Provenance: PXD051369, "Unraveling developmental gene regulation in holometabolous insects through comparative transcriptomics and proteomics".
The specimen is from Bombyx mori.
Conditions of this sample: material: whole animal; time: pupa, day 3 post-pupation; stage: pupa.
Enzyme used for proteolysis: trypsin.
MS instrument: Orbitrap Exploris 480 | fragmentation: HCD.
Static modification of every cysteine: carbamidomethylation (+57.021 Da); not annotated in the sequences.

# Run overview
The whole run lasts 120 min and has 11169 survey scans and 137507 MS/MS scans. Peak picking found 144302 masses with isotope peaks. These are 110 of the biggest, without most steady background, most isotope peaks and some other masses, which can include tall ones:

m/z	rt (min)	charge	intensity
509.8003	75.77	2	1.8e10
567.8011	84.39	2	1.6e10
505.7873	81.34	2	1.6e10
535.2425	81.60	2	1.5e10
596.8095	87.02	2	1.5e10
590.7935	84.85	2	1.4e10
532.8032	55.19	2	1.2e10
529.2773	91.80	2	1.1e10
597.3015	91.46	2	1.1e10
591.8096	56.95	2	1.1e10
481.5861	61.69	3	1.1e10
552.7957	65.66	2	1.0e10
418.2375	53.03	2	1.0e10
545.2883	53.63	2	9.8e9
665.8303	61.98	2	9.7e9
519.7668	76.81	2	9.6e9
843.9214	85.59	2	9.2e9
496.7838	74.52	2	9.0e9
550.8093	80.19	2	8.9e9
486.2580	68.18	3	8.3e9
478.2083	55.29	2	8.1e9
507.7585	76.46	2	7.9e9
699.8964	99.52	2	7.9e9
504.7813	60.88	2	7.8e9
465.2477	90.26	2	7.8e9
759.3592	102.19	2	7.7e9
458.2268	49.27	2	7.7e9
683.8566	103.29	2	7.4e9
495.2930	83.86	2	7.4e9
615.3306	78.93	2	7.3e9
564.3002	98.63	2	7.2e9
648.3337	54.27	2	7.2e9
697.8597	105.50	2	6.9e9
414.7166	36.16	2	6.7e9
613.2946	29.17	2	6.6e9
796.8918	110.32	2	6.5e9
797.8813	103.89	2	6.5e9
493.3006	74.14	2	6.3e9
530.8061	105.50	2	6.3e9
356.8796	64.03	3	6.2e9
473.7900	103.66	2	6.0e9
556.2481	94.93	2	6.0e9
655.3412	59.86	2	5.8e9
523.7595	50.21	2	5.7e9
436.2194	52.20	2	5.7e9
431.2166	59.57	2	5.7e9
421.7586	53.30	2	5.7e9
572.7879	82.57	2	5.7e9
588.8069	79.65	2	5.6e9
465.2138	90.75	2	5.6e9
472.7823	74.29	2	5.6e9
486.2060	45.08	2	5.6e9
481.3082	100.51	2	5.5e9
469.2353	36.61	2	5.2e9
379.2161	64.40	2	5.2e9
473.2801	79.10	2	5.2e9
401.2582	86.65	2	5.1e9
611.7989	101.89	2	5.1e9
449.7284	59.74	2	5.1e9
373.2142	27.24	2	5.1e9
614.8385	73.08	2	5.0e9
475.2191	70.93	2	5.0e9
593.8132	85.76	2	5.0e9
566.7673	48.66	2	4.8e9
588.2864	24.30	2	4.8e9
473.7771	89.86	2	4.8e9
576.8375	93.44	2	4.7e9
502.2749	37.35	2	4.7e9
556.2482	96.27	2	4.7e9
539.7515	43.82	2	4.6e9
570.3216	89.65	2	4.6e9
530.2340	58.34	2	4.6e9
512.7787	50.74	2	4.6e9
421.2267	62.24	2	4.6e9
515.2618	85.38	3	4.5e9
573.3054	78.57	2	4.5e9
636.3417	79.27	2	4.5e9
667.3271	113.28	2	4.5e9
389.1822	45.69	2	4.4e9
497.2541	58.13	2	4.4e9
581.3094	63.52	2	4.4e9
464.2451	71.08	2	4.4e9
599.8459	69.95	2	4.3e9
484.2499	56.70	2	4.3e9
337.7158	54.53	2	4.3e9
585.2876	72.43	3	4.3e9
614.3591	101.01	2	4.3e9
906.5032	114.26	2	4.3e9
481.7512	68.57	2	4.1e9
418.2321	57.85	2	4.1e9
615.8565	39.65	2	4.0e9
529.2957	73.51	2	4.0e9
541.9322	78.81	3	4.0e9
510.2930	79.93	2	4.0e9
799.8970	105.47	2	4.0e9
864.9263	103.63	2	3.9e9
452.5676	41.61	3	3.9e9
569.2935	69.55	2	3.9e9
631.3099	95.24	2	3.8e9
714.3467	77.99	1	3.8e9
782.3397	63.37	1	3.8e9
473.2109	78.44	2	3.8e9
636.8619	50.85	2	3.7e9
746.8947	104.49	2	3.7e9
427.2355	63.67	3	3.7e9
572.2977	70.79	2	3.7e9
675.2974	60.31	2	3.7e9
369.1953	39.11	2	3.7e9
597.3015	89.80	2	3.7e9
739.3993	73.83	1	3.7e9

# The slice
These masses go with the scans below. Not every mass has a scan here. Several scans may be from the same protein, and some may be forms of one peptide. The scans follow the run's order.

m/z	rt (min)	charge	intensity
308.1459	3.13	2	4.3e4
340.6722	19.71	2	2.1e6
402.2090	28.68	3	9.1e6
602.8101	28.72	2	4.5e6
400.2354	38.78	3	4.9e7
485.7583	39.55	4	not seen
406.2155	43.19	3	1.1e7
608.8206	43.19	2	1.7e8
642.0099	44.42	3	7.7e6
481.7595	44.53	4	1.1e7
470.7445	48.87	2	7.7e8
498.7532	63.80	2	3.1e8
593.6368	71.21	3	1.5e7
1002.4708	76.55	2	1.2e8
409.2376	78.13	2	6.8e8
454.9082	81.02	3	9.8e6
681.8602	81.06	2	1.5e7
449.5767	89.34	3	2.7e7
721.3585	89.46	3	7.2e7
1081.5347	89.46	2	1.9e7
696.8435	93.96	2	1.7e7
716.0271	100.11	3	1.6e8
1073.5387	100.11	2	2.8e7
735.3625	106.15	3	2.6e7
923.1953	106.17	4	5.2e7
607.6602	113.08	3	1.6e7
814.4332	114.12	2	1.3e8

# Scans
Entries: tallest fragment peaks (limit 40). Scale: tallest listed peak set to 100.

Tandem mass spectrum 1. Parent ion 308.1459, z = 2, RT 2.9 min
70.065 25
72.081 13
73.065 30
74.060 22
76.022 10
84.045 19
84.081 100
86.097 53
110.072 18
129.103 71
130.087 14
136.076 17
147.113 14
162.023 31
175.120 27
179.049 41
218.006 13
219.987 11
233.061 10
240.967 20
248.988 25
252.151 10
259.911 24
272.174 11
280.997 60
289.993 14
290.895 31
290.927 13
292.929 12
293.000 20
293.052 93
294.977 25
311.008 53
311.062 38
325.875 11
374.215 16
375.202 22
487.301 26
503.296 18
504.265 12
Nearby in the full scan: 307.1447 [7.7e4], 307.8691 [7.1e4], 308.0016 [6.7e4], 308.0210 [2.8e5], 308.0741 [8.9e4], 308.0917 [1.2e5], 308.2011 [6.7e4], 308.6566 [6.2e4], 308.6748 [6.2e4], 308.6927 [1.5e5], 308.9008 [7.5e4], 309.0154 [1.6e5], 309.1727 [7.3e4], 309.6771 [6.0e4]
Potential peptides: unknown

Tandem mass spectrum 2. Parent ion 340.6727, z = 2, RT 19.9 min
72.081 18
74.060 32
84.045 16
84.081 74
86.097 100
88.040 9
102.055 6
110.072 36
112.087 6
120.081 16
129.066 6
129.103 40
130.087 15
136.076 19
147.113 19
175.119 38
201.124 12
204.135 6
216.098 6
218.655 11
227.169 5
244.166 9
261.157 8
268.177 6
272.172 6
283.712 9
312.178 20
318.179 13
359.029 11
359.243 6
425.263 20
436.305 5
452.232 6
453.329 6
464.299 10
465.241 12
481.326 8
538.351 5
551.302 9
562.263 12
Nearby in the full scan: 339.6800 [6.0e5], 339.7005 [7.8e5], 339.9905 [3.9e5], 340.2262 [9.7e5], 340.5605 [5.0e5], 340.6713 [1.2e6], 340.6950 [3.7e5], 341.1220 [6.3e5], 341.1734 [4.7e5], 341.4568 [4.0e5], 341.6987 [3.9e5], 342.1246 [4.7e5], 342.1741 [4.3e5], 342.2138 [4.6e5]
Potential peptides:
- TNFGGGK | 99%
Protein: 40S ribosomal protein S24 (RpS24, Q6PUF7)
Marked peaks: a1 = 74.060, immonium K-17 = 84.081, immonium F = 120.081, y1-18 = 129.103, y1-17 = 130.087, y1 = 147.113, y2 = 204.135, b2 = 216.098, y3 = 261.157, y4 = 318.179, y6-17 = 562.263

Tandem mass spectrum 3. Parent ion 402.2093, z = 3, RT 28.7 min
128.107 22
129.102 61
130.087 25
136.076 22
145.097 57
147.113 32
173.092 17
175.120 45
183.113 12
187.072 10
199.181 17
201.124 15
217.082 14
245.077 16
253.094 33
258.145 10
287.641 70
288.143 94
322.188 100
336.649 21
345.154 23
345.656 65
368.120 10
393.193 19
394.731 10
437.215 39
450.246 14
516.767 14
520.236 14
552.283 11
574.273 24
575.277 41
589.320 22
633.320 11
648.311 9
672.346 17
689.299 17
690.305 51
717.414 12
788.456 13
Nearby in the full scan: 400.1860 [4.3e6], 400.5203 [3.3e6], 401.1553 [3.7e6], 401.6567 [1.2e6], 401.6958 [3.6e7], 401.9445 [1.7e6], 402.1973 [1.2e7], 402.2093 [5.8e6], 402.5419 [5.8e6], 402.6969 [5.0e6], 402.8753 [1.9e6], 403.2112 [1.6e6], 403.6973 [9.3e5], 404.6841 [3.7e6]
Potential peptides:
- TADEAKAELEK | 99%
Protein: Glucose-6-phosphate isomerase (778462, Q2F5I6)
Marked peaks: y1-18 = 129.102, y1-17 = 130.087, a2 = 145.097, y1 = 147.113, b2 = 173.092, y2-18 = 258.145, y7^2 = 394.731, y8-18^2 = 450.246, y9^2 = 516.767, y10^2 = 552.283, y5 = 589.320, y6 = 717.414, y7 = 788.456

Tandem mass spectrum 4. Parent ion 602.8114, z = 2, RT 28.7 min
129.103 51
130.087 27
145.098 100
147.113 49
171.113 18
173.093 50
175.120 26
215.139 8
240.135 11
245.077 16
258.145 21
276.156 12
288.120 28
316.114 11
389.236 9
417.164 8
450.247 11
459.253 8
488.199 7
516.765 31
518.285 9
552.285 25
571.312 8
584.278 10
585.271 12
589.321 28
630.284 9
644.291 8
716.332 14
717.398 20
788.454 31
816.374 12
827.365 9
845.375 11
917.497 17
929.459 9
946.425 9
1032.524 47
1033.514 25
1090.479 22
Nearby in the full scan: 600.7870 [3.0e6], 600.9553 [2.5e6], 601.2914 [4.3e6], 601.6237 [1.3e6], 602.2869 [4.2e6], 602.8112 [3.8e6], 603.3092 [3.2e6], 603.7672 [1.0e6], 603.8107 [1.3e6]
The same neutral mass as scan 3, at another charge and at about the same time. Recurring here: scan 3's b2, y1, y5, y7, y9^2 and y10^2.
Potential peptides:
- TADEAKAELEK | 90%
Protein: Glucose-6-phosphate isomerase (778462, Q2F5I6)
Marked peaks: y1-18 = 129.103, y1-17 = 130.087, a2 = 145.098, y1 = 147.113, b2 = 173.093, internal-DE = 245.077, y2-18 = 258.145, y2 = 276.156, b3 = 288.120, internal-ADE = 316.114, y3 = 389.236, b4 = 417.164, y8-18^2 = 450.247, y8^2 = 459.253, b5 = 488.199, y9^2 = 516.765, y4 = 518.285, y10^2 = 552.285, y5-18 = 571.312, y5 = 589.321, y7 = 788.454, b8 = 816.374, y8 = 917.497, b9 = 929.459, y9 = 1032.524

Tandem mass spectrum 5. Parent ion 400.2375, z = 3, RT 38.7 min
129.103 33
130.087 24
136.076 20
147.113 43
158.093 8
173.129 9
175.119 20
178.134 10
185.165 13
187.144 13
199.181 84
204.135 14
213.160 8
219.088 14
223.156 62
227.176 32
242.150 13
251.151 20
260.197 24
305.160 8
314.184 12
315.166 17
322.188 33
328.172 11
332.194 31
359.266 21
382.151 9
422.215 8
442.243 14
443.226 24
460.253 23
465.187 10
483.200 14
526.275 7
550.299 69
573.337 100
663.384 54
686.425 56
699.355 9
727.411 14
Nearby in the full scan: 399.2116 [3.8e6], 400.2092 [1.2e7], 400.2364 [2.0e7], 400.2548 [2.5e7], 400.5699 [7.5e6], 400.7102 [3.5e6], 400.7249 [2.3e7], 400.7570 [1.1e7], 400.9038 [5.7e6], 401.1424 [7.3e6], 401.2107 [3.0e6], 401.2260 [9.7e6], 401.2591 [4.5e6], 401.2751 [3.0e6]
Potential peptides:
- GNRPTNSIVLK | 90%
Protein: Glucose-6-phosphate isomerase (778462, Q2F5I6)
Marked peaks: y1-18 = 129.103, y1-17 = 130.087, y1 = 147.113, y2 = 260.197, b3 = 328.172, y3 = 359.266, b5 = 526.275

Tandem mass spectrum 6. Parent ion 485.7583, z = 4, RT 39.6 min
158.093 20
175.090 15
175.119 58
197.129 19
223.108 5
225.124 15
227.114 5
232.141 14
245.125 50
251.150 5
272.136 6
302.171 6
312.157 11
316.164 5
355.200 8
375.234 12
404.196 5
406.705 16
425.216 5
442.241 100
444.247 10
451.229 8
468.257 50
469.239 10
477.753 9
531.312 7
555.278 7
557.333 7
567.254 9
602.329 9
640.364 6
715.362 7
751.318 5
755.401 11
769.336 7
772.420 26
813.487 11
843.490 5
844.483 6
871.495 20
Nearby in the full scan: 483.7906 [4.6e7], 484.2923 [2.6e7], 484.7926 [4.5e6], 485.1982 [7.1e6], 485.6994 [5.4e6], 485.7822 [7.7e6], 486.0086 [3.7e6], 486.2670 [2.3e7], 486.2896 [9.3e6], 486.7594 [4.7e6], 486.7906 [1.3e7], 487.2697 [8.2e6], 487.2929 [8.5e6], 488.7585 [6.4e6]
Potential peptides:
- KQM(ox)VCDVLHPGKPTVSK | 60%
- anything else | 40%
Protein: 40S ribosomal protein S24 (RpS24, Q6PUF7), if the peptide is right
Marked peaks: b3 = 404.196, y5 = 531.312, y8 = 813.487

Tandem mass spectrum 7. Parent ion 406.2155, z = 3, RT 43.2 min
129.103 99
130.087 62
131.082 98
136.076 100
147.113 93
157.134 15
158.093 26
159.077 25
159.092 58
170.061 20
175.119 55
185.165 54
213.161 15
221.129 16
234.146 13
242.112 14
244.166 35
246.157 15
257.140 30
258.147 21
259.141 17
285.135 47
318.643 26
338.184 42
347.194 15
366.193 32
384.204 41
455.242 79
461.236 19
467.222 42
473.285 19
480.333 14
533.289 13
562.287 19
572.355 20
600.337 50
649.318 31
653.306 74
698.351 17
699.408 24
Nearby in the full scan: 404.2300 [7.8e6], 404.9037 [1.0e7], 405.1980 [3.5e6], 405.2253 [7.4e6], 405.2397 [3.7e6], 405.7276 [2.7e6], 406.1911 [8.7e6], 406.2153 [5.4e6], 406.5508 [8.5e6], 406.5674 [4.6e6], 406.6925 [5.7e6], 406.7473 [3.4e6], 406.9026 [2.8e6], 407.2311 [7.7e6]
Potential peptides:
- HFVALSTNAEK | 99%
Protein: Glucose-6-phosphate isomerase (778462, Q2F5I6)
Marked peaks: y1-18 = 129.103, y1-17 = 130.087, y1 = 147.113, a2 = 257.140, y2-18 = 258.147, b2 = 285.135, y3 = 347.194, b3-18 = 366.193, b3 = 384.204, b4 = 455.242, y4 = 461.236, y5 = 562.287, y6 = 649.318

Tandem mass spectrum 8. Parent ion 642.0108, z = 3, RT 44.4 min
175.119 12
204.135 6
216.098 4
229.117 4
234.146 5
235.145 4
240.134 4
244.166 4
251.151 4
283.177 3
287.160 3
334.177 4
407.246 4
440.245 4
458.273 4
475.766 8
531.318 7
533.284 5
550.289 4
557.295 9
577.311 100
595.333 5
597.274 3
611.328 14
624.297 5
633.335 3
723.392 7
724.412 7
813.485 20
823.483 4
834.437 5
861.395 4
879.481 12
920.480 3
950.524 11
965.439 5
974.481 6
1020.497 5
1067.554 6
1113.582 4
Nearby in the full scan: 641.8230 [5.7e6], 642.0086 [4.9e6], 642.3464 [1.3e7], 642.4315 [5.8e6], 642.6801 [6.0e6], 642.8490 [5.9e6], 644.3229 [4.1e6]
Potential peptides:
- KQMVCDVLHPGKPTVSK | 90%
Protein: 40S ribosomal protein S24 (RpS24, Q6PUF7)
Marked peaks: y2 = 234.146, b2-17 = 240.134, internal-PGK = 283.177, y8^2 = 407.246, y9^2 = 475.766, y5 = 531.318, b11-18^2 = 624.297, y8 = 813.485, y15^2 = 834.437, b7 = 861.395, b8 = 974.481
Probably mixed in: SQDEVLPNQPR [z=2] - y1 = 175.119, b2 = 216.098, y5 = 611.328, y6 = 724.412, y7 = 823.483, y9 = 1067.554

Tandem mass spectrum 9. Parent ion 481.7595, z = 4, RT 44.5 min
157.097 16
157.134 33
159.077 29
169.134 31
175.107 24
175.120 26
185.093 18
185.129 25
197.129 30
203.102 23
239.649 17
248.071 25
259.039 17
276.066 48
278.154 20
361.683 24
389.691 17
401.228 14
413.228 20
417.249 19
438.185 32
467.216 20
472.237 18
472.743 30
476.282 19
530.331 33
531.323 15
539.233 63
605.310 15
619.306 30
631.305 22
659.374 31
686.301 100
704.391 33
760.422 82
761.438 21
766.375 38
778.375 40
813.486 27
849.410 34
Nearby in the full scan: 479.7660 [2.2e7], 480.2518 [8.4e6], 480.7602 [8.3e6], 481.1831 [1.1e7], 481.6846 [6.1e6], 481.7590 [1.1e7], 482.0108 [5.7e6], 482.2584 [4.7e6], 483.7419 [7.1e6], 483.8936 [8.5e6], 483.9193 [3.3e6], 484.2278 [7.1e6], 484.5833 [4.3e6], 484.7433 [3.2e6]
Potential peptides:
- KQMVCDVLHPGKPTVSK | 60%
- anything else | 40%
Protein: 40S ribosomal protein S24 (RpS24, Q6PUF7), if the peptide is right
Marked peaks: y5 = 531.323, y8 = 813.486

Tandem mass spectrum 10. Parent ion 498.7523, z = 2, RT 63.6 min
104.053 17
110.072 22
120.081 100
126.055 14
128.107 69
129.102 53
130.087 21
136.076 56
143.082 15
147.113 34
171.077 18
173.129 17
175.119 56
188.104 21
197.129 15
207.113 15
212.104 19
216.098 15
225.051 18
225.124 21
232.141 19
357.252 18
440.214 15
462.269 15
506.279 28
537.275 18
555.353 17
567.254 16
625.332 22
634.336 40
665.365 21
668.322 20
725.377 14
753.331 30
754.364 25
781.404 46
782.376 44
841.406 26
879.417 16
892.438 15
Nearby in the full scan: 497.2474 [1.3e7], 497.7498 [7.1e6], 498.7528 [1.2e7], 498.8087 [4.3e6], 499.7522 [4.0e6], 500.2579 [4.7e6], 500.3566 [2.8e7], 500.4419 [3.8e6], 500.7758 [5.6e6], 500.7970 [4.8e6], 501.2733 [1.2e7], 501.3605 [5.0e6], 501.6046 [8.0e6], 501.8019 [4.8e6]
Potential peptides:
- NTFQSLMR | 98%
Protein: Chromatin target of PRMT1 protein C-terminal domain-containing protein (A0A8R1WK13)
Marked peaks: immonium M = 104.053, immonium F = 120.081, y1 = 175.119, a2 = 188.104, b2 = 216.098, y4 = 506.279, y5 = 634.336, y6 = 781.404

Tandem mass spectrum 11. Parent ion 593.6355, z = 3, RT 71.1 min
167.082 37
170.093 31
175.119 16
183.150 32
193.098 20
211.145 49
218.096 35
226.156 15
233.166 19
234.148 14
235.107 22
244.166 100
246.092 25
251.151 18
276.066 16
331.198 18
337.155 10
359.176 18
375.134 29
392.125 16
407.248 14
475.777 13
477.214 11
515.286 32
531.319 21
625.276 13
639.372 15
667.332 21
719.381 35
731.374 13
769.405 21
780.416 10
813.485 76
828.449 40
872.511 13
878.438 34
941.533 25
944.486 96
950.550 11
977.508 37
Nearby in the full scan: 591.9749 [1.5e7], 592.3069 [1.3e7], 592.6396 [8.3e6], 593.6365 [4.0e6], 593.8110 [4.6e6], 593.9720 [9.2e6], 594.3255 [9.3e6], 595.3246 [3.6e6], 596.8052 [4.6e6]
Against scan 8, the neutral mass is about 145.13 Da lighter. Shared peaks include that scan's y2, y5, y8, y8^2 and y9^2.
Potential peptides:
- (pyro)-QMVCDVLHPGKPTVSK | 90%
Protein: 40S ribosomal protein S24 (RpS24, Q6PUF7)
Marked peaks: y2 = 234.148, y8^2 = 407.248, y9^2 = 475.777, y5 = 531.319, y12^2 = 639.372, y13^2 = 719.381, y8 = 813.485, y9 = 950.550
Probably mixed in: NMIAELPSPSK [z=2] - b2 = 246.092, y3 = 331.198, b3 = 359.176, y5 = 515.286, y8 = 828.449, y9 = 941.533

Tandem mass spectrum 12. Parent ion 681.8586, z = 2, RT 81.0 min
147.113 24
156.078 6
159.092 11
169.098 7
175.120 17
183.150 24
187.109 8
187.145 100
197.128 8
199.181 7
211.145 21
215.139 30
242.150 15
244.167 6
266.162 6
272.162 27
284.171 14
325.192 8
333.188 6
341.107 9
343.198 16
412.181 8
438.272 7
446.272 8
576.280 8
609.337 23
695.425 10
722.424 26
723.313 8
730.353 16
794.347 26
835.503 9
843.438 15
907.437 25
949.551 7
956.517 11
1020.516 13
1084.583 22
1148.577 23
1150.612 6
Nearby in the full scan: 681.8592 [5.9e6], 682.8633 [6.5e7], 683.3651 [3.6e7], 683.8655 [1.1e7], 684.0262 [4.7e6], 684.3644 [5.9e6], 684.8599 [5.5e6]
Potential peptides:
- TLGALIAM(ox)YEHK | 99%
Protein: Glucose-6-phosphate isomerase (778462, Q2F5I6)
Marked peaks: y1 = 147.113, a2 = 187.145, b2-18 = 197.128, b2 = 215.139, internal-LGA = 242.150, a3 = 244.167, y2-18 = 266.162, b3 = 272.162, y2 = 284.171, b4-18 = 325.192, b4 = 343.198, b5-18 = 438.272, y4 = 576.280, y5 = 723.313, y6-64 = 730.353, y6 = 794.347, y7-64 = 843.438, y7 = 907.437, y8-64 = 956.517, y8 = 1020.516, y10-64 = 1084.583, y10 = 1148.577

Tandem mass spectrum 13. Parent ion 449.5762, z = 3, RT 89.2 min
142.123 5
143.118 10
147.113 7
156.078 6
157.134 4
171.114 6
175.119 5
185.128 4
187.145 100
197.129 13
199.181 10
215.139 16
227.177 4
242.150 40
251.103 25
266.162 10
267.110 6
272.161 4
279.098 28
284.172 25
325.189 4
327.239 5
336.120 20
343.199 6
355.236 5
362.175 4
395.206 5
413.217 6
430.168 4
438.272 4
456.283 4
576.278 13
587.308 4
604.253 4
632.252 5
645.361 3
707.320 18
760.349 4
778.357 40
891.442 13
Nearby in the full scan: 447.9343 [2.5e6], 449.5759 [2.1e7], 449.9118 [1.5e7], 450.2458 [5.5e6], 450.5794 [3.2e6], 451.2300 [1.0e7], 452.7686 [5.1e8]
Against scan 12, the neutral mass is about 16.00 Da lighter. The peaks in common include that scan's b2, b3, b4, y1, y2 and y4. Moved by the same mass: scan 12's y5 to 707.320, y6 to 778.357, y7 to 891.442.
Potential peptides:
- TLGALIAMYEHK | 99%
Protein: Glucose-6-phosphate isomerase (778462, Q2F5I6)
Marked peaks: internal-LG-28 = 143.118, y1 = 147.113, internal-AL-28 = 157.134, internal-LG = 171.114, internal-AL = 185.128, a2 = 187.145, b2-18 = 197.129, internal-LI-28 = 199.181, b2 = 215.139, internal-LI = 227.177, internal-LGA = 242.150, y2-18 = 266.162, internal-EH = 267.110, b3 = 272.161, y2 = 284.172, b4-18 = 325.189, b4 = 343.199, internal-LGAL = 355.236, y3-18 = 395.206, y3 = 413.217, b5-18 = 438.272, b5 = 456.283, y4 = 576.278, y5 = 707.320, y6-18 = 760.349, y6 = 778.357, y7 = 891.442

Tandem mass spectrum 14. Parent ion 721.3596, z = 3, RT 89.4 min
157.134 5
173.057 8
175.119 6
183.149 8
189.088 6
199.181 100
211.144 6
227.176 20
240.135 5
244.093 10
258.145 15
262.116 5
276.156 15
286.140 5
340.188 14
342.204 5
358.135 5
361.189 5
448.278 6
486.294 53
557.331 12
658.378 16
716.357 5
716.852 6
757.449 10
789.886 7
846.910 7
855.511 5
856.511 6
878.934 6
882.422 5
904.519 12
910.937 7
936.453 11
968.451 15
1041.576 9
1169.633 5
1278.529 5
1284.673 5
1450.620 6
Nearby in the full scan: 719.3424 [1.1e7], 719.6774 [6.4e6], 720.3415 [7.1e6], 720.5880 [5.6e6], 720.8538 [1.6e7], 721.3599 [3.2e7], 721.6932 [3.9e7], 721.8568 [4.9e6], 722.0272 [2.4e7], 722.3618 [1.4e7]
Potential peptides:
- LLDGANFM(ox)DQHFVTAPLEK | 99%
Protein: Glucose-6-phosphate isomerase (778462, Q2F5I6)
Marked peaks: internal-DG = 173.057, internal-PL-28 = 183.149, a2 = 199.181, internal-PL = 211.144, b2 = 227.176, internal-DQ = 244.093, y2-18 = 258.145, y2 = 276.156, internal-LDG = 286.140, internal-PLE = 340.188, b3 = 342.204, internal-DGAN = 358.135, y4 = 486.294, y5 = 557.331, y6 = 658.378, y12^2 = 716.357, y7 = 757.449, y13^2 = 789.886, y14^2 = 846.910, y16-64^2 = 878.934, y15^2 = 882.422, y8 = 904.519, y16^2 = 910.937, y17-64^2 = 936.453, y17^2 = 968.451, y9 = 1041.576, y10 = 1169.633, y11 = 1284.673

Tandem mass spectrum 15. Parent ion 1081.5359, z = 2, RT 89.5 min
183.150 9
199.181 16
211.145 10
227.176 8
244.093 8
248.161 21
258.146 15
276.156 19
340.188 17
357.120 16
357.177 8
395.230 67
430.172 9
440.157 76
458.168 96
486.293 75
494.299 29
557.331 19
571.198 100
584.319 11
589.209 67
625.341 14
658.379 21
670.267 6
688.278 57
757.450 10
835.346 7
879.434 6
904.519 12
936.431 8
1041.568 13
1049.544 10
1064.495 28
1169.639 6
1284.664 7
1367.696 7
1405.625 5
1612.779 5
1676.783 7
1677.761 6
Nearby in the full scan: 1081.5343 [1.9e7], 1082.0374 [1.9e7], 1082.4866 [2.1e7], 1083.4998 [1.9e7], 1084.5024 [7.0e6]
The same neutral mass as scan 14, in a different charge state and at about the same time. Shared peaks include scan 14's y4, y5, y6, y7, y8, y9, y10 and y11.
Potential peptides:
- LLDGANFM(ox)DQHFVTAPLEK | 99%
Protein: Glucose-6-phosphate isomerase (778462, Q2F5I6)
Marked peaks: a2 = 199.181, b2 = 227.176, internal-DGA = 244.093, y2-18 = 258.146, y2 = 276.156, internal-PLE = 340.188, internal-LDGA = 357.177, y4 = 486.293, y5 = 557.331, y6 = 658.379, y7 = 757.450, y8 = 904.519, y9 = 1041.568, p-64^2 = 1049.544, y10 = 1169.639, y11 = 1284.664, y12-64 = 1367.696, b12 = 1405.625, b15-64 = 1612.779, b15 = 1676.783

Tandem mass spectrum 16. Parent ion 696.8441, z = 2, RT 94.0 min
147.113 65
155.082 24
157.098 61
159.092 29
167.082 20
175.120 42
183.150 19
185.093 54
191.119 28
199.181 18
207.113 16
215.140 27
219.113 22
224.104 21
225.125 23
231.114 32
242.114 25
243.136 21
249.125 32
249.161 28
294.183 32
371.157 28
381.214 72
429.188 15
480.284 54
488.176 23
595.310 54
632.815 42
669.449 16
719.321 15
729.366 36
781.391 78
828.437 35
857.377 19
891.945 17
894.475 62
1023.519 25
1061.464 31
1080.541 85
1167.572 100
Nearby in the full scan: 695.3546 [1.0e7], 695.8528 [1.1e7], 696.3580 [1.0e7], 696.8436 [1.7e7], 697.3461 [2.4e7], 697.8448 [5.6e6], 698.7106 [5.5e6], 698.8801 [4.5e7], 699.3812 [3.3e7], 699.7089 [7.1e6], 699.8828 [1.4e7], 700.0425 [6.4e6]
Potential peptides:
- AGPSGELWDVSFK | 99%
Protein: Flavin-containing monooxygenase (FMO3, D7PGZ6)
Marked peaks: y1 = 147.113, internal-GP = 155.082, internal-PS-28 = 157.098, immonium W = 159.092, internal-PS-18 = 167.082, internal-PS = 185.093, internal-EL-28 = 215.140, internal-GPS-18 = 224.104, internal-EL-18 = 225.125, internal-GPS = 242.114, internal-EL = 243.136, y2 = 294.183, internal-PSGE = 371.157, y3 = 381.214, y4 = 480.284, y5 = 595.310, y11^2 = 632.815, y6 = 781.391, y7 = 894.475, y8 = 1023.519, y9 = 1080.541, y10 = 1167.572

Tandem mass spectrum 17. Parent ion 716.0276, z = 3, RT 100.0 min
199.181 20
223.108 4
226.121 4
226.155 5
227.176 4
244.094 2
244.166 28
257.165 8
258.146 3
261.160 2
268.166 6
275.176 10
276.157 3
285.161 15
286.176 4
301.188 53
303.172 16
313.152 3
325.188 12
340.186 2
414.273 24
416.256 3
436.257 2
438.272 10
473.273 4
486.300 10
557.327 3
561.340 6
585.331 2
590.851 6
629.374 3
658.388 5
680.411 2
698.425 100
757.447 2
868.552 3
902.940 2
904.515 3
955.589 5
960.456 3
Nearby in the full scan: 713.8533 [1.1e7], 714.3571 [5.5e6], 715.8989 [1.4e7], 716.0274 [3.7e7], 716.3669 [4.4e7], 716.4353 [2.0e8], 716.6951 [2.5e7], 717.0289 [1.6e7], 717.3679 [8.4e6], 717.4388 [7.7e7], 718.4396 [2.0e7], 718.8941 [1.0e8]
Relative to scan 14, the neutral mass is about 16.00 Da lighter. Shared peaks include that scan's b2, y2, y4, y5, y6, y7 and y8. Shifted by that mass, divided by the ion's charge: that scan's y16^2 to 902.940, y17^2 to 960.456.
Potential peptides:
- LLDGANFMDQHFVTAPLEK | 90%
Protein: Glucose-6-phosphate isomerase (778462, Q2F5I6)
Marked peaks: a2 = 199.181, b2 = 227.176, y2-18 = 258.146, y2 = 276.157, y4 = 486.300, y5 = 557.327, y6 = 658.388, y7 = 757.447, y16^2 = 902.940, y8 = 904.515, y17^2 = 960.456

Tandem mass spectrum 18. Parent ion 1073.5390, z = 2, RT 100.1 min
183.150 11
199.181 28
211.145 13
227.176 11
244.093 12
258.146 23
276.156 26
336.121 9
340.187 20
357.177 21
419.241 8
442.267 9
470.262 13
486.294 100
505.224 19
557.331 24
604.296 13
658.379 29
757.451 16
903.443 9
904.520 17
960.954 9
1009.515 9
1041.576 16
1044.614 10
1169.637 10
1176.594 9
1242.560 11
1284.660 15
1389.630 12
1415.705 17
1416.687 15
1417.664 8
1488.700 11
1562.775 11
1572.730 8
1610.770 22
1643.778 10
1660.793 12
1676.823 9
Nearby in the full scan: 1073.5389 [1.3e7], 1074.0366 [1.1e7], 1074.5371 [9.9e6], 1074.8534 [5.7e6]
The same neutral mass as scan 17, at another charge and at about the same time. The peaks in common include that scan's b2, y2, y4, y5, y6, y7 and y8.
Potential peptides:
- LLDGANFMDQHFVTAPLEK | 99%
Protein: Glucose-6-phosphate isomerase (778462, Q2F5I6)
Marked peaks: internal-PL-28 = 183.150, a2 = 199.181, internal-PL = 211.145, b2 = 227.176, internal-DQ = 244.093, y2-18 = 258.146, y2 = 276.156, internal-PLE = 340.187, internal-LDGA = 357.177, a5 = 442.267, b5 = 470.262, y4 = 486.294, y5 = 557.331, y6 = 658.379, y7 = 757.451, y8 = 904.520, y9 = 1041.576, y10 = 1169.637, b11 = 1242.560, y11 = 1284.660, b12 = 1389.630, y12 = 1415.705, b13 = 1488.700, y13 = 1562.775, b14-17 = 1572.730, b15 = 1660.793, y14 = 1676.823

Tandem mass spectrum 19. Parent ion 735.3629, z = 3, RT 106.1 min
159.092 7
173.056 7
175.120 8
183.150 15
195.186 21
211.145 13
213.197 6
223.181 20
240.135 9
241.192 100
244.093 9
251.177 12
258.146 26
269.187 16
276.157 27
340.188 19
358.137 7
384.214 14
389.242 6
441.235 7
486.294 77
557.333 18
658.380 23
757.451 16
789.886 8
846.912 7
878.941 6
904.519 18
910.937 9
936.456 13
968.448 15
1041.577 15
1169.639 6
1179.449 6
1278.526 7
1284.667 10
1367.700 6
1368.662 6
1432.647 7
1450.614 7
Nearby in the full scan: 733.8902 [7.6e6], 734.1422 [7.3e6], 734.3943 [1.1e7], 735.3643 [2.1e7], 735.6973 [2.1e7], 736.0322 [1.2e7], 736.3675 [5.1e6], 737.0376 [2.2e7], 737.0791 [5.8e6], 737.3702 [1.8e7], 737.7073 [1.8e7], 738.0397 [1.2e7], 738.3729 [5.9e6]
Compared with scan 15, the neutral mass is about 42.01 Da heavier. The peaks in common include that scan's y4, y5, y6, y7, y8, y9, y10 and y11. Moved by the same mass: that scan's b2 to 269.187.
Potential peptides:
- (ac)-LLDGANFM(ox)DQHFVTAPLEK | 85%
- anything else | 15%
Protein: Glucose-6-phosphate isomerase (778462, Q2F5I6)
Marked peaks: internal-DG = 173.056, internal-PL-28 = 183.150, internal-PL = 211.145, a2 = 241.192, internal-DQ = 244.093, b2-18 = 251.177, y2-18 = 258.146, b2 = 269.187, y2 = 276.157, internal-PLE = 340.188, internal-DGAN = 358.137, b3 = 384.214, y3 = 389.242, b4 = 441.235, y4 = 486.294, y5 = 557.333, y6 = 658.380, y7 = 757.451, y13^2 = 789.886, y14^2 = 846.912, y16-64^2 = 878.941, y8 = 904.519, y16^2 = 910.937, y17-64^2 = 936.456, y17^2 = 968.448, y9 = 1041.577, y10 = 1169.639, y11 = 1284.667, y12-64 = 1367.700

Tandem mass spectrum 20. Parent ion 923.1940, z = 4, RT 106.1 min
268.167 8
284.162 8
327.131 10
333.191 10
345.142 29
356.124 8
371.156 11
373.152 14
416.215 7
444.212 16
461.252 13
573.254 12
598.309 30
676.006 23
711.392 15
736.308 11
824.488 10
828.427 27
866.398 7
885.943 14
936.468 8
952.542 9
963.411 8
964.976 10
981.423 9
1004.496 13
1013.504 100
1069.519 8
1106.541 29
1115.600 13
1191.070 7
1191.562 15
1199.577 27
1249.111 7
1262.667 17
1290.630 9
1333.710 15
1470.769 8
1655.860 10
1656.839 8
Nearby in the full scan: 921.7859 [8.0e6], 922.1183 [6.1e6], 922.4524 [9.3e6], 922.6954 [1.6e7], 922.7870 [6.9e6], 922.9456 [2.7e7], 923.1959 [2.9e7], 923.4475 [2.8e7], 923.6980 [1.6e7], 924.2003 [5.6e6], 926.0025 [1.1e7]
Potential peptides:
- SGAEVEYSTGPIVWGEPGTN(deam)GQHAFYQLIHQGTR selected as M+2 | 90%
Protein: Glucose-6-phosphate isomerase (778462, Q2F5I6)
Marked peaks: internal-GPI = 268.167, b4-18 = 327.131, y3 = 333.191, b4 = 345.142, internal-PGTN(deam) = 371.156, internal-WGE = 373.152, a5 = 416.215, b5 = 444.212, y4 = 461.252, b6 = 573.254, y5 = 598.309, y18^3 = 676.006, y6 = 711.392, y14^2 = 828.427, y15^2 = 885.943, y16^2 = 936.468, y8 = 952.542, b10-18 = 963.411, y17^2 = 964.976, b10 = 981.423, y18-18^2 = 1004.496, y18^2 = 1013.504, y19-17^2 = 1069.519, y20^2 = 1106.541, y9 = 1115.600, y21-17^2 = 1191.070, b12 = 1191.562, y21^2 = 1199.577, y22^2 = 1249.111, y10 = 1262.667, b13 = 1290.630, y11 = 1333.710, y12 = 1470.769, y14 = 1655.860

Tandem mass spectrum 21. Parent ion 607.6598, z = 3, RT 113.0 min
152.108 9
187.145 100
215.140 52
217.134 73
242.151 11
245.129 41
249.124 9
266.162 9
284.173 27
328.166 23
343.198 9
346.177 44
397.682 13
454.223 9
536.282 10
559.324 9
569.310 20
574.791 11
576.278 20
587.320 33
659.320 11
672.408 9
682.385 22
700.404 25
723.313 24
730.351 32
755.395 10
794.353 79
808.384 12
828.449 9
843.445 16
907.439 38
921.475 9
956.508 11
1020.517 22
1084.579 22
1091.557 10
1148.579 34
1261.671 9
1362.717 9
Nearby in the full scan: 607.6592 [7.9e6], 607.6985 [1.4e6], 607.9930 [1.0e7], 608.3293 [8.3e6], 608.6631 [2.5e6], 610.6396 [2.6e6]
Relative to scan 12, this peptide measures about 458.25 Da heavier. The peaks in common include that scan's y2, y4, y5, y6, y7, y8 and y10.
Potential peptides:
- ITPFTLGALIAM(ox)YEHK | 99%
Protein: Glucose-6-phosphate isomerase (778462, Q2F5I6)
Marked peaks: a2 = 187.145, b2 = 215.140, internal-PF-28 = 217.134, internal-LGA = 242.151, internal-PF = 245.129, internal-FT = 249.124, y2-18 = 266.162, y2 = 284.173, internal-TPF-18 = 328.166, internal-TLGA = 343.198, internal-TPF = 346.177, y6^2 = 397.682, y7^2 = 454.223, y14^3 = 536.282, y10^2 = 574.791, y4 = 576.278, internal-PFTLGA = 587.320, y5-64 = 659.320, y5 = 723.313, y6-64 = 730.351, y13^2 = 755.395, y6 = 794.353, y7-64 = 843.445, y7 = 907.439, y8 = 1020.517, y10-64 = 1084.579, y9 = 1091.557, y10 = 1148.579, y11 = 1261.671, y12 = 1362.717

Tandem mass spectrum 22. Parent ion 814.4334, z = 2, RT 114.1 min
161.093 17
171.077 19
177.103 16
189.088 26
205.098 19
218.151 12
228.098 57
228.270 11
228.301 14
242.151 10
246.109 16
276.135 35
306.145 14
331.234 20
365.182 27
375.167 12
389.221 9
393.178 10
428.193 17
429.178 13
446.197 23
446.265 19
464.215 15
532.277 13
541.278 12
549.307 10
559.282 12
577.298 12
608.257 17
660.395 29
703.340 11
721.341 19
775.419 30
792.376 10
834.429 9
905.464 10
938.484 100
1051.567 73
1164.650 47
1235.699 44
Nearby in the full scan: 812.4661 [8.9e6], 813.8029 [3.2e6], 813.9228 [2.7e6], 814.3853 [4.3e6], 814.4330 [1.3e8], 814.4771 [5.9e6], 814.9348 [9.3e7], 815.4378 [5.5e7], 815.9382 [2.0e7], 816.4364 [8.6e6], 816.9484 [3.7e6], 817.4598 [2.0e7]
Potential peptides:
- STGFALIYDTLDLAK | 99%
Protein: 40S ribosomal protein S24 (RpS24, Q6PUF7)
Marked peaks: a2 = 161.093, b2-18 = 171.077, internal-GF-28 = 177.103, b2 = 189.088, internal-GF = 205.098, y2 = 218.151, b3-18 = 228.098, b3 = 246.109, internal-GFA = 276.135, internal-TGF = 306.145, y3 = 331.234, a4 = 365.182, b4-18 = 375.167, internal-GFAL = 389.221, b4 = 393.178, y4 = 446.265, b5 = 464.215, a6 = 549.307, b6-18 = 559.282, b6 = 577.298, y6 = 660.395, y7 = 775.419, y8 = 938.484, y9 = 1051.567, y10 = 1164.650, y11 = 1235.699

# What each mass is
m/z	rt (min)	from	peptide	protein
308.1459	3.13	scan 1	unknown	-
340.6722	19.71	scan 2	TNFGGGK	RpS24
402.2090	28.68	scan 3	TADEAKAELEK	Glucose-6-phosphate isomerase (Q2F5I6)
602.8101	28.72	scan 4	TADEAKAELEK	Glucose-6-phosphate isomerase (Q2F5I6)
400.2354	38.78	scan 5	GNRPTNSIVLK	Glucose-6-phosphate isomerase (Q2F5I6)
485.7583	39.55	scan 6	KQM(ox)VCDVLHPGKPTVSK (uncertain)	RpS24, if the peptide is right
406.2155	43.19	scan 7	HFVALSTNAEK	Glucose-6-phosphate isomerase (Q2F5I6)
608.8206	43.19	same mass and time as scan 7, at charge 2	HFVALSTNAEK	Glucose-6-phosphate isomerase (Q2F5I6)
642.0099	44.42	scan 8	KQMVCDVLHPGKPTVSK	RpS24
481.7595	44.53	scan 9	KQMVCDVLHPGKPTVSK (uncertain)	RpS24, if the peptide is right
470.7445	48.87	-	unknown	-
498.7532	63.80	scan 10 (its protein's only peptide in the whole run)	NTFQSLMR	Chromatin target of PRMT1 protein C-terminal domain-containing protein (A0A8R1WK13) (rests on one peptide)
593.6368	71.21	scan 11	(pyro)-QMVCDVLHPGKPTVSK	RpS24
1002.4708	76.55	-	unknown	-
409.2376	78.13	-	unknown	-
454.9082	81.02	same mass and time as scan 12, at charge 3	TLGALIAM(ox)YEHK	Glucose-6-phosphate isomerase (Q2F5I6)
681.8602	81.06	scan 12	TLGALIAM(ox)YEHK	Glucose-6-phosphate isomerase (Q2F5I6)
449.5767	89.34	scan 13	TLGALIAMYEHK	Glucose-6-phosphate isomerase (Q2F5I6)
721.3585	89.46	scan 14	LLDGANFM(ox)DQHFVTAPLEK	Glucose-6-phosphate isomerase (Q2F5I6)
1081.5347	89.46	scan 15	LLDGANFM(ox)DQHFVTAPLEK	Glucose-6-phosphate isomerase (Q2F5I6)
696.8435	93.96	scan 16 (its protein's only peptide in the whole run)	AGPSGELWDVSFK	FMO3 (rests on one peptide)
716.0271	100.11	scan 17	LLDGANFMDQHFVTAPLEK	Glucose-6-phosphate isomerase (Q2F5I6)
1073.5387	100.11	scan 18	LLDGANFMDQHFVTAPLEK	Glucose-6-phosphate isomerase (Q2F5I6)
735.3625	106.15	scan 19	(ac)-LLDGANFM(ox)DQHFVTAPLEK	Glucose-6-phosphate isomerase (Q2F5I6)
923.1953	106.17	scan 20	SGAEVEYSTGPIVWGEPGTN(deam)GQHAFYQLIHQGTR selected as M+2	Glucose-6-phosphate isomerase (Q2F5I6)
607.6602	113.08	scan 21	ITPFTLGALIAM(ox)YEHK	Glucose-6-phosphate isomerase (Q2F5I6)
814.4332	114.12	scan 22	STGFALIYDTLDLAK	RpS24

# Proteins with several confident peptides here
- Scans 2, 8, 11 and 22: 4 peptides of 40S ribosomal protein S24 (RpS24, Q6PUF7). These scans cover residues 22-38 and 63-84 of its 132 residues. Scans 6 and 9 may belong here too.
- Scans 3, 4, 5, 7, 12, 13, 14, 15, 17, 18, 19, 20 and 21: 7 peptides of Glucose-6-phosphate isomerase (778462, Q2F5I6). These scans cover residues 245-255, 299-317, 370-403, 444-454, 473-483 and 485-500 of its 556 residues.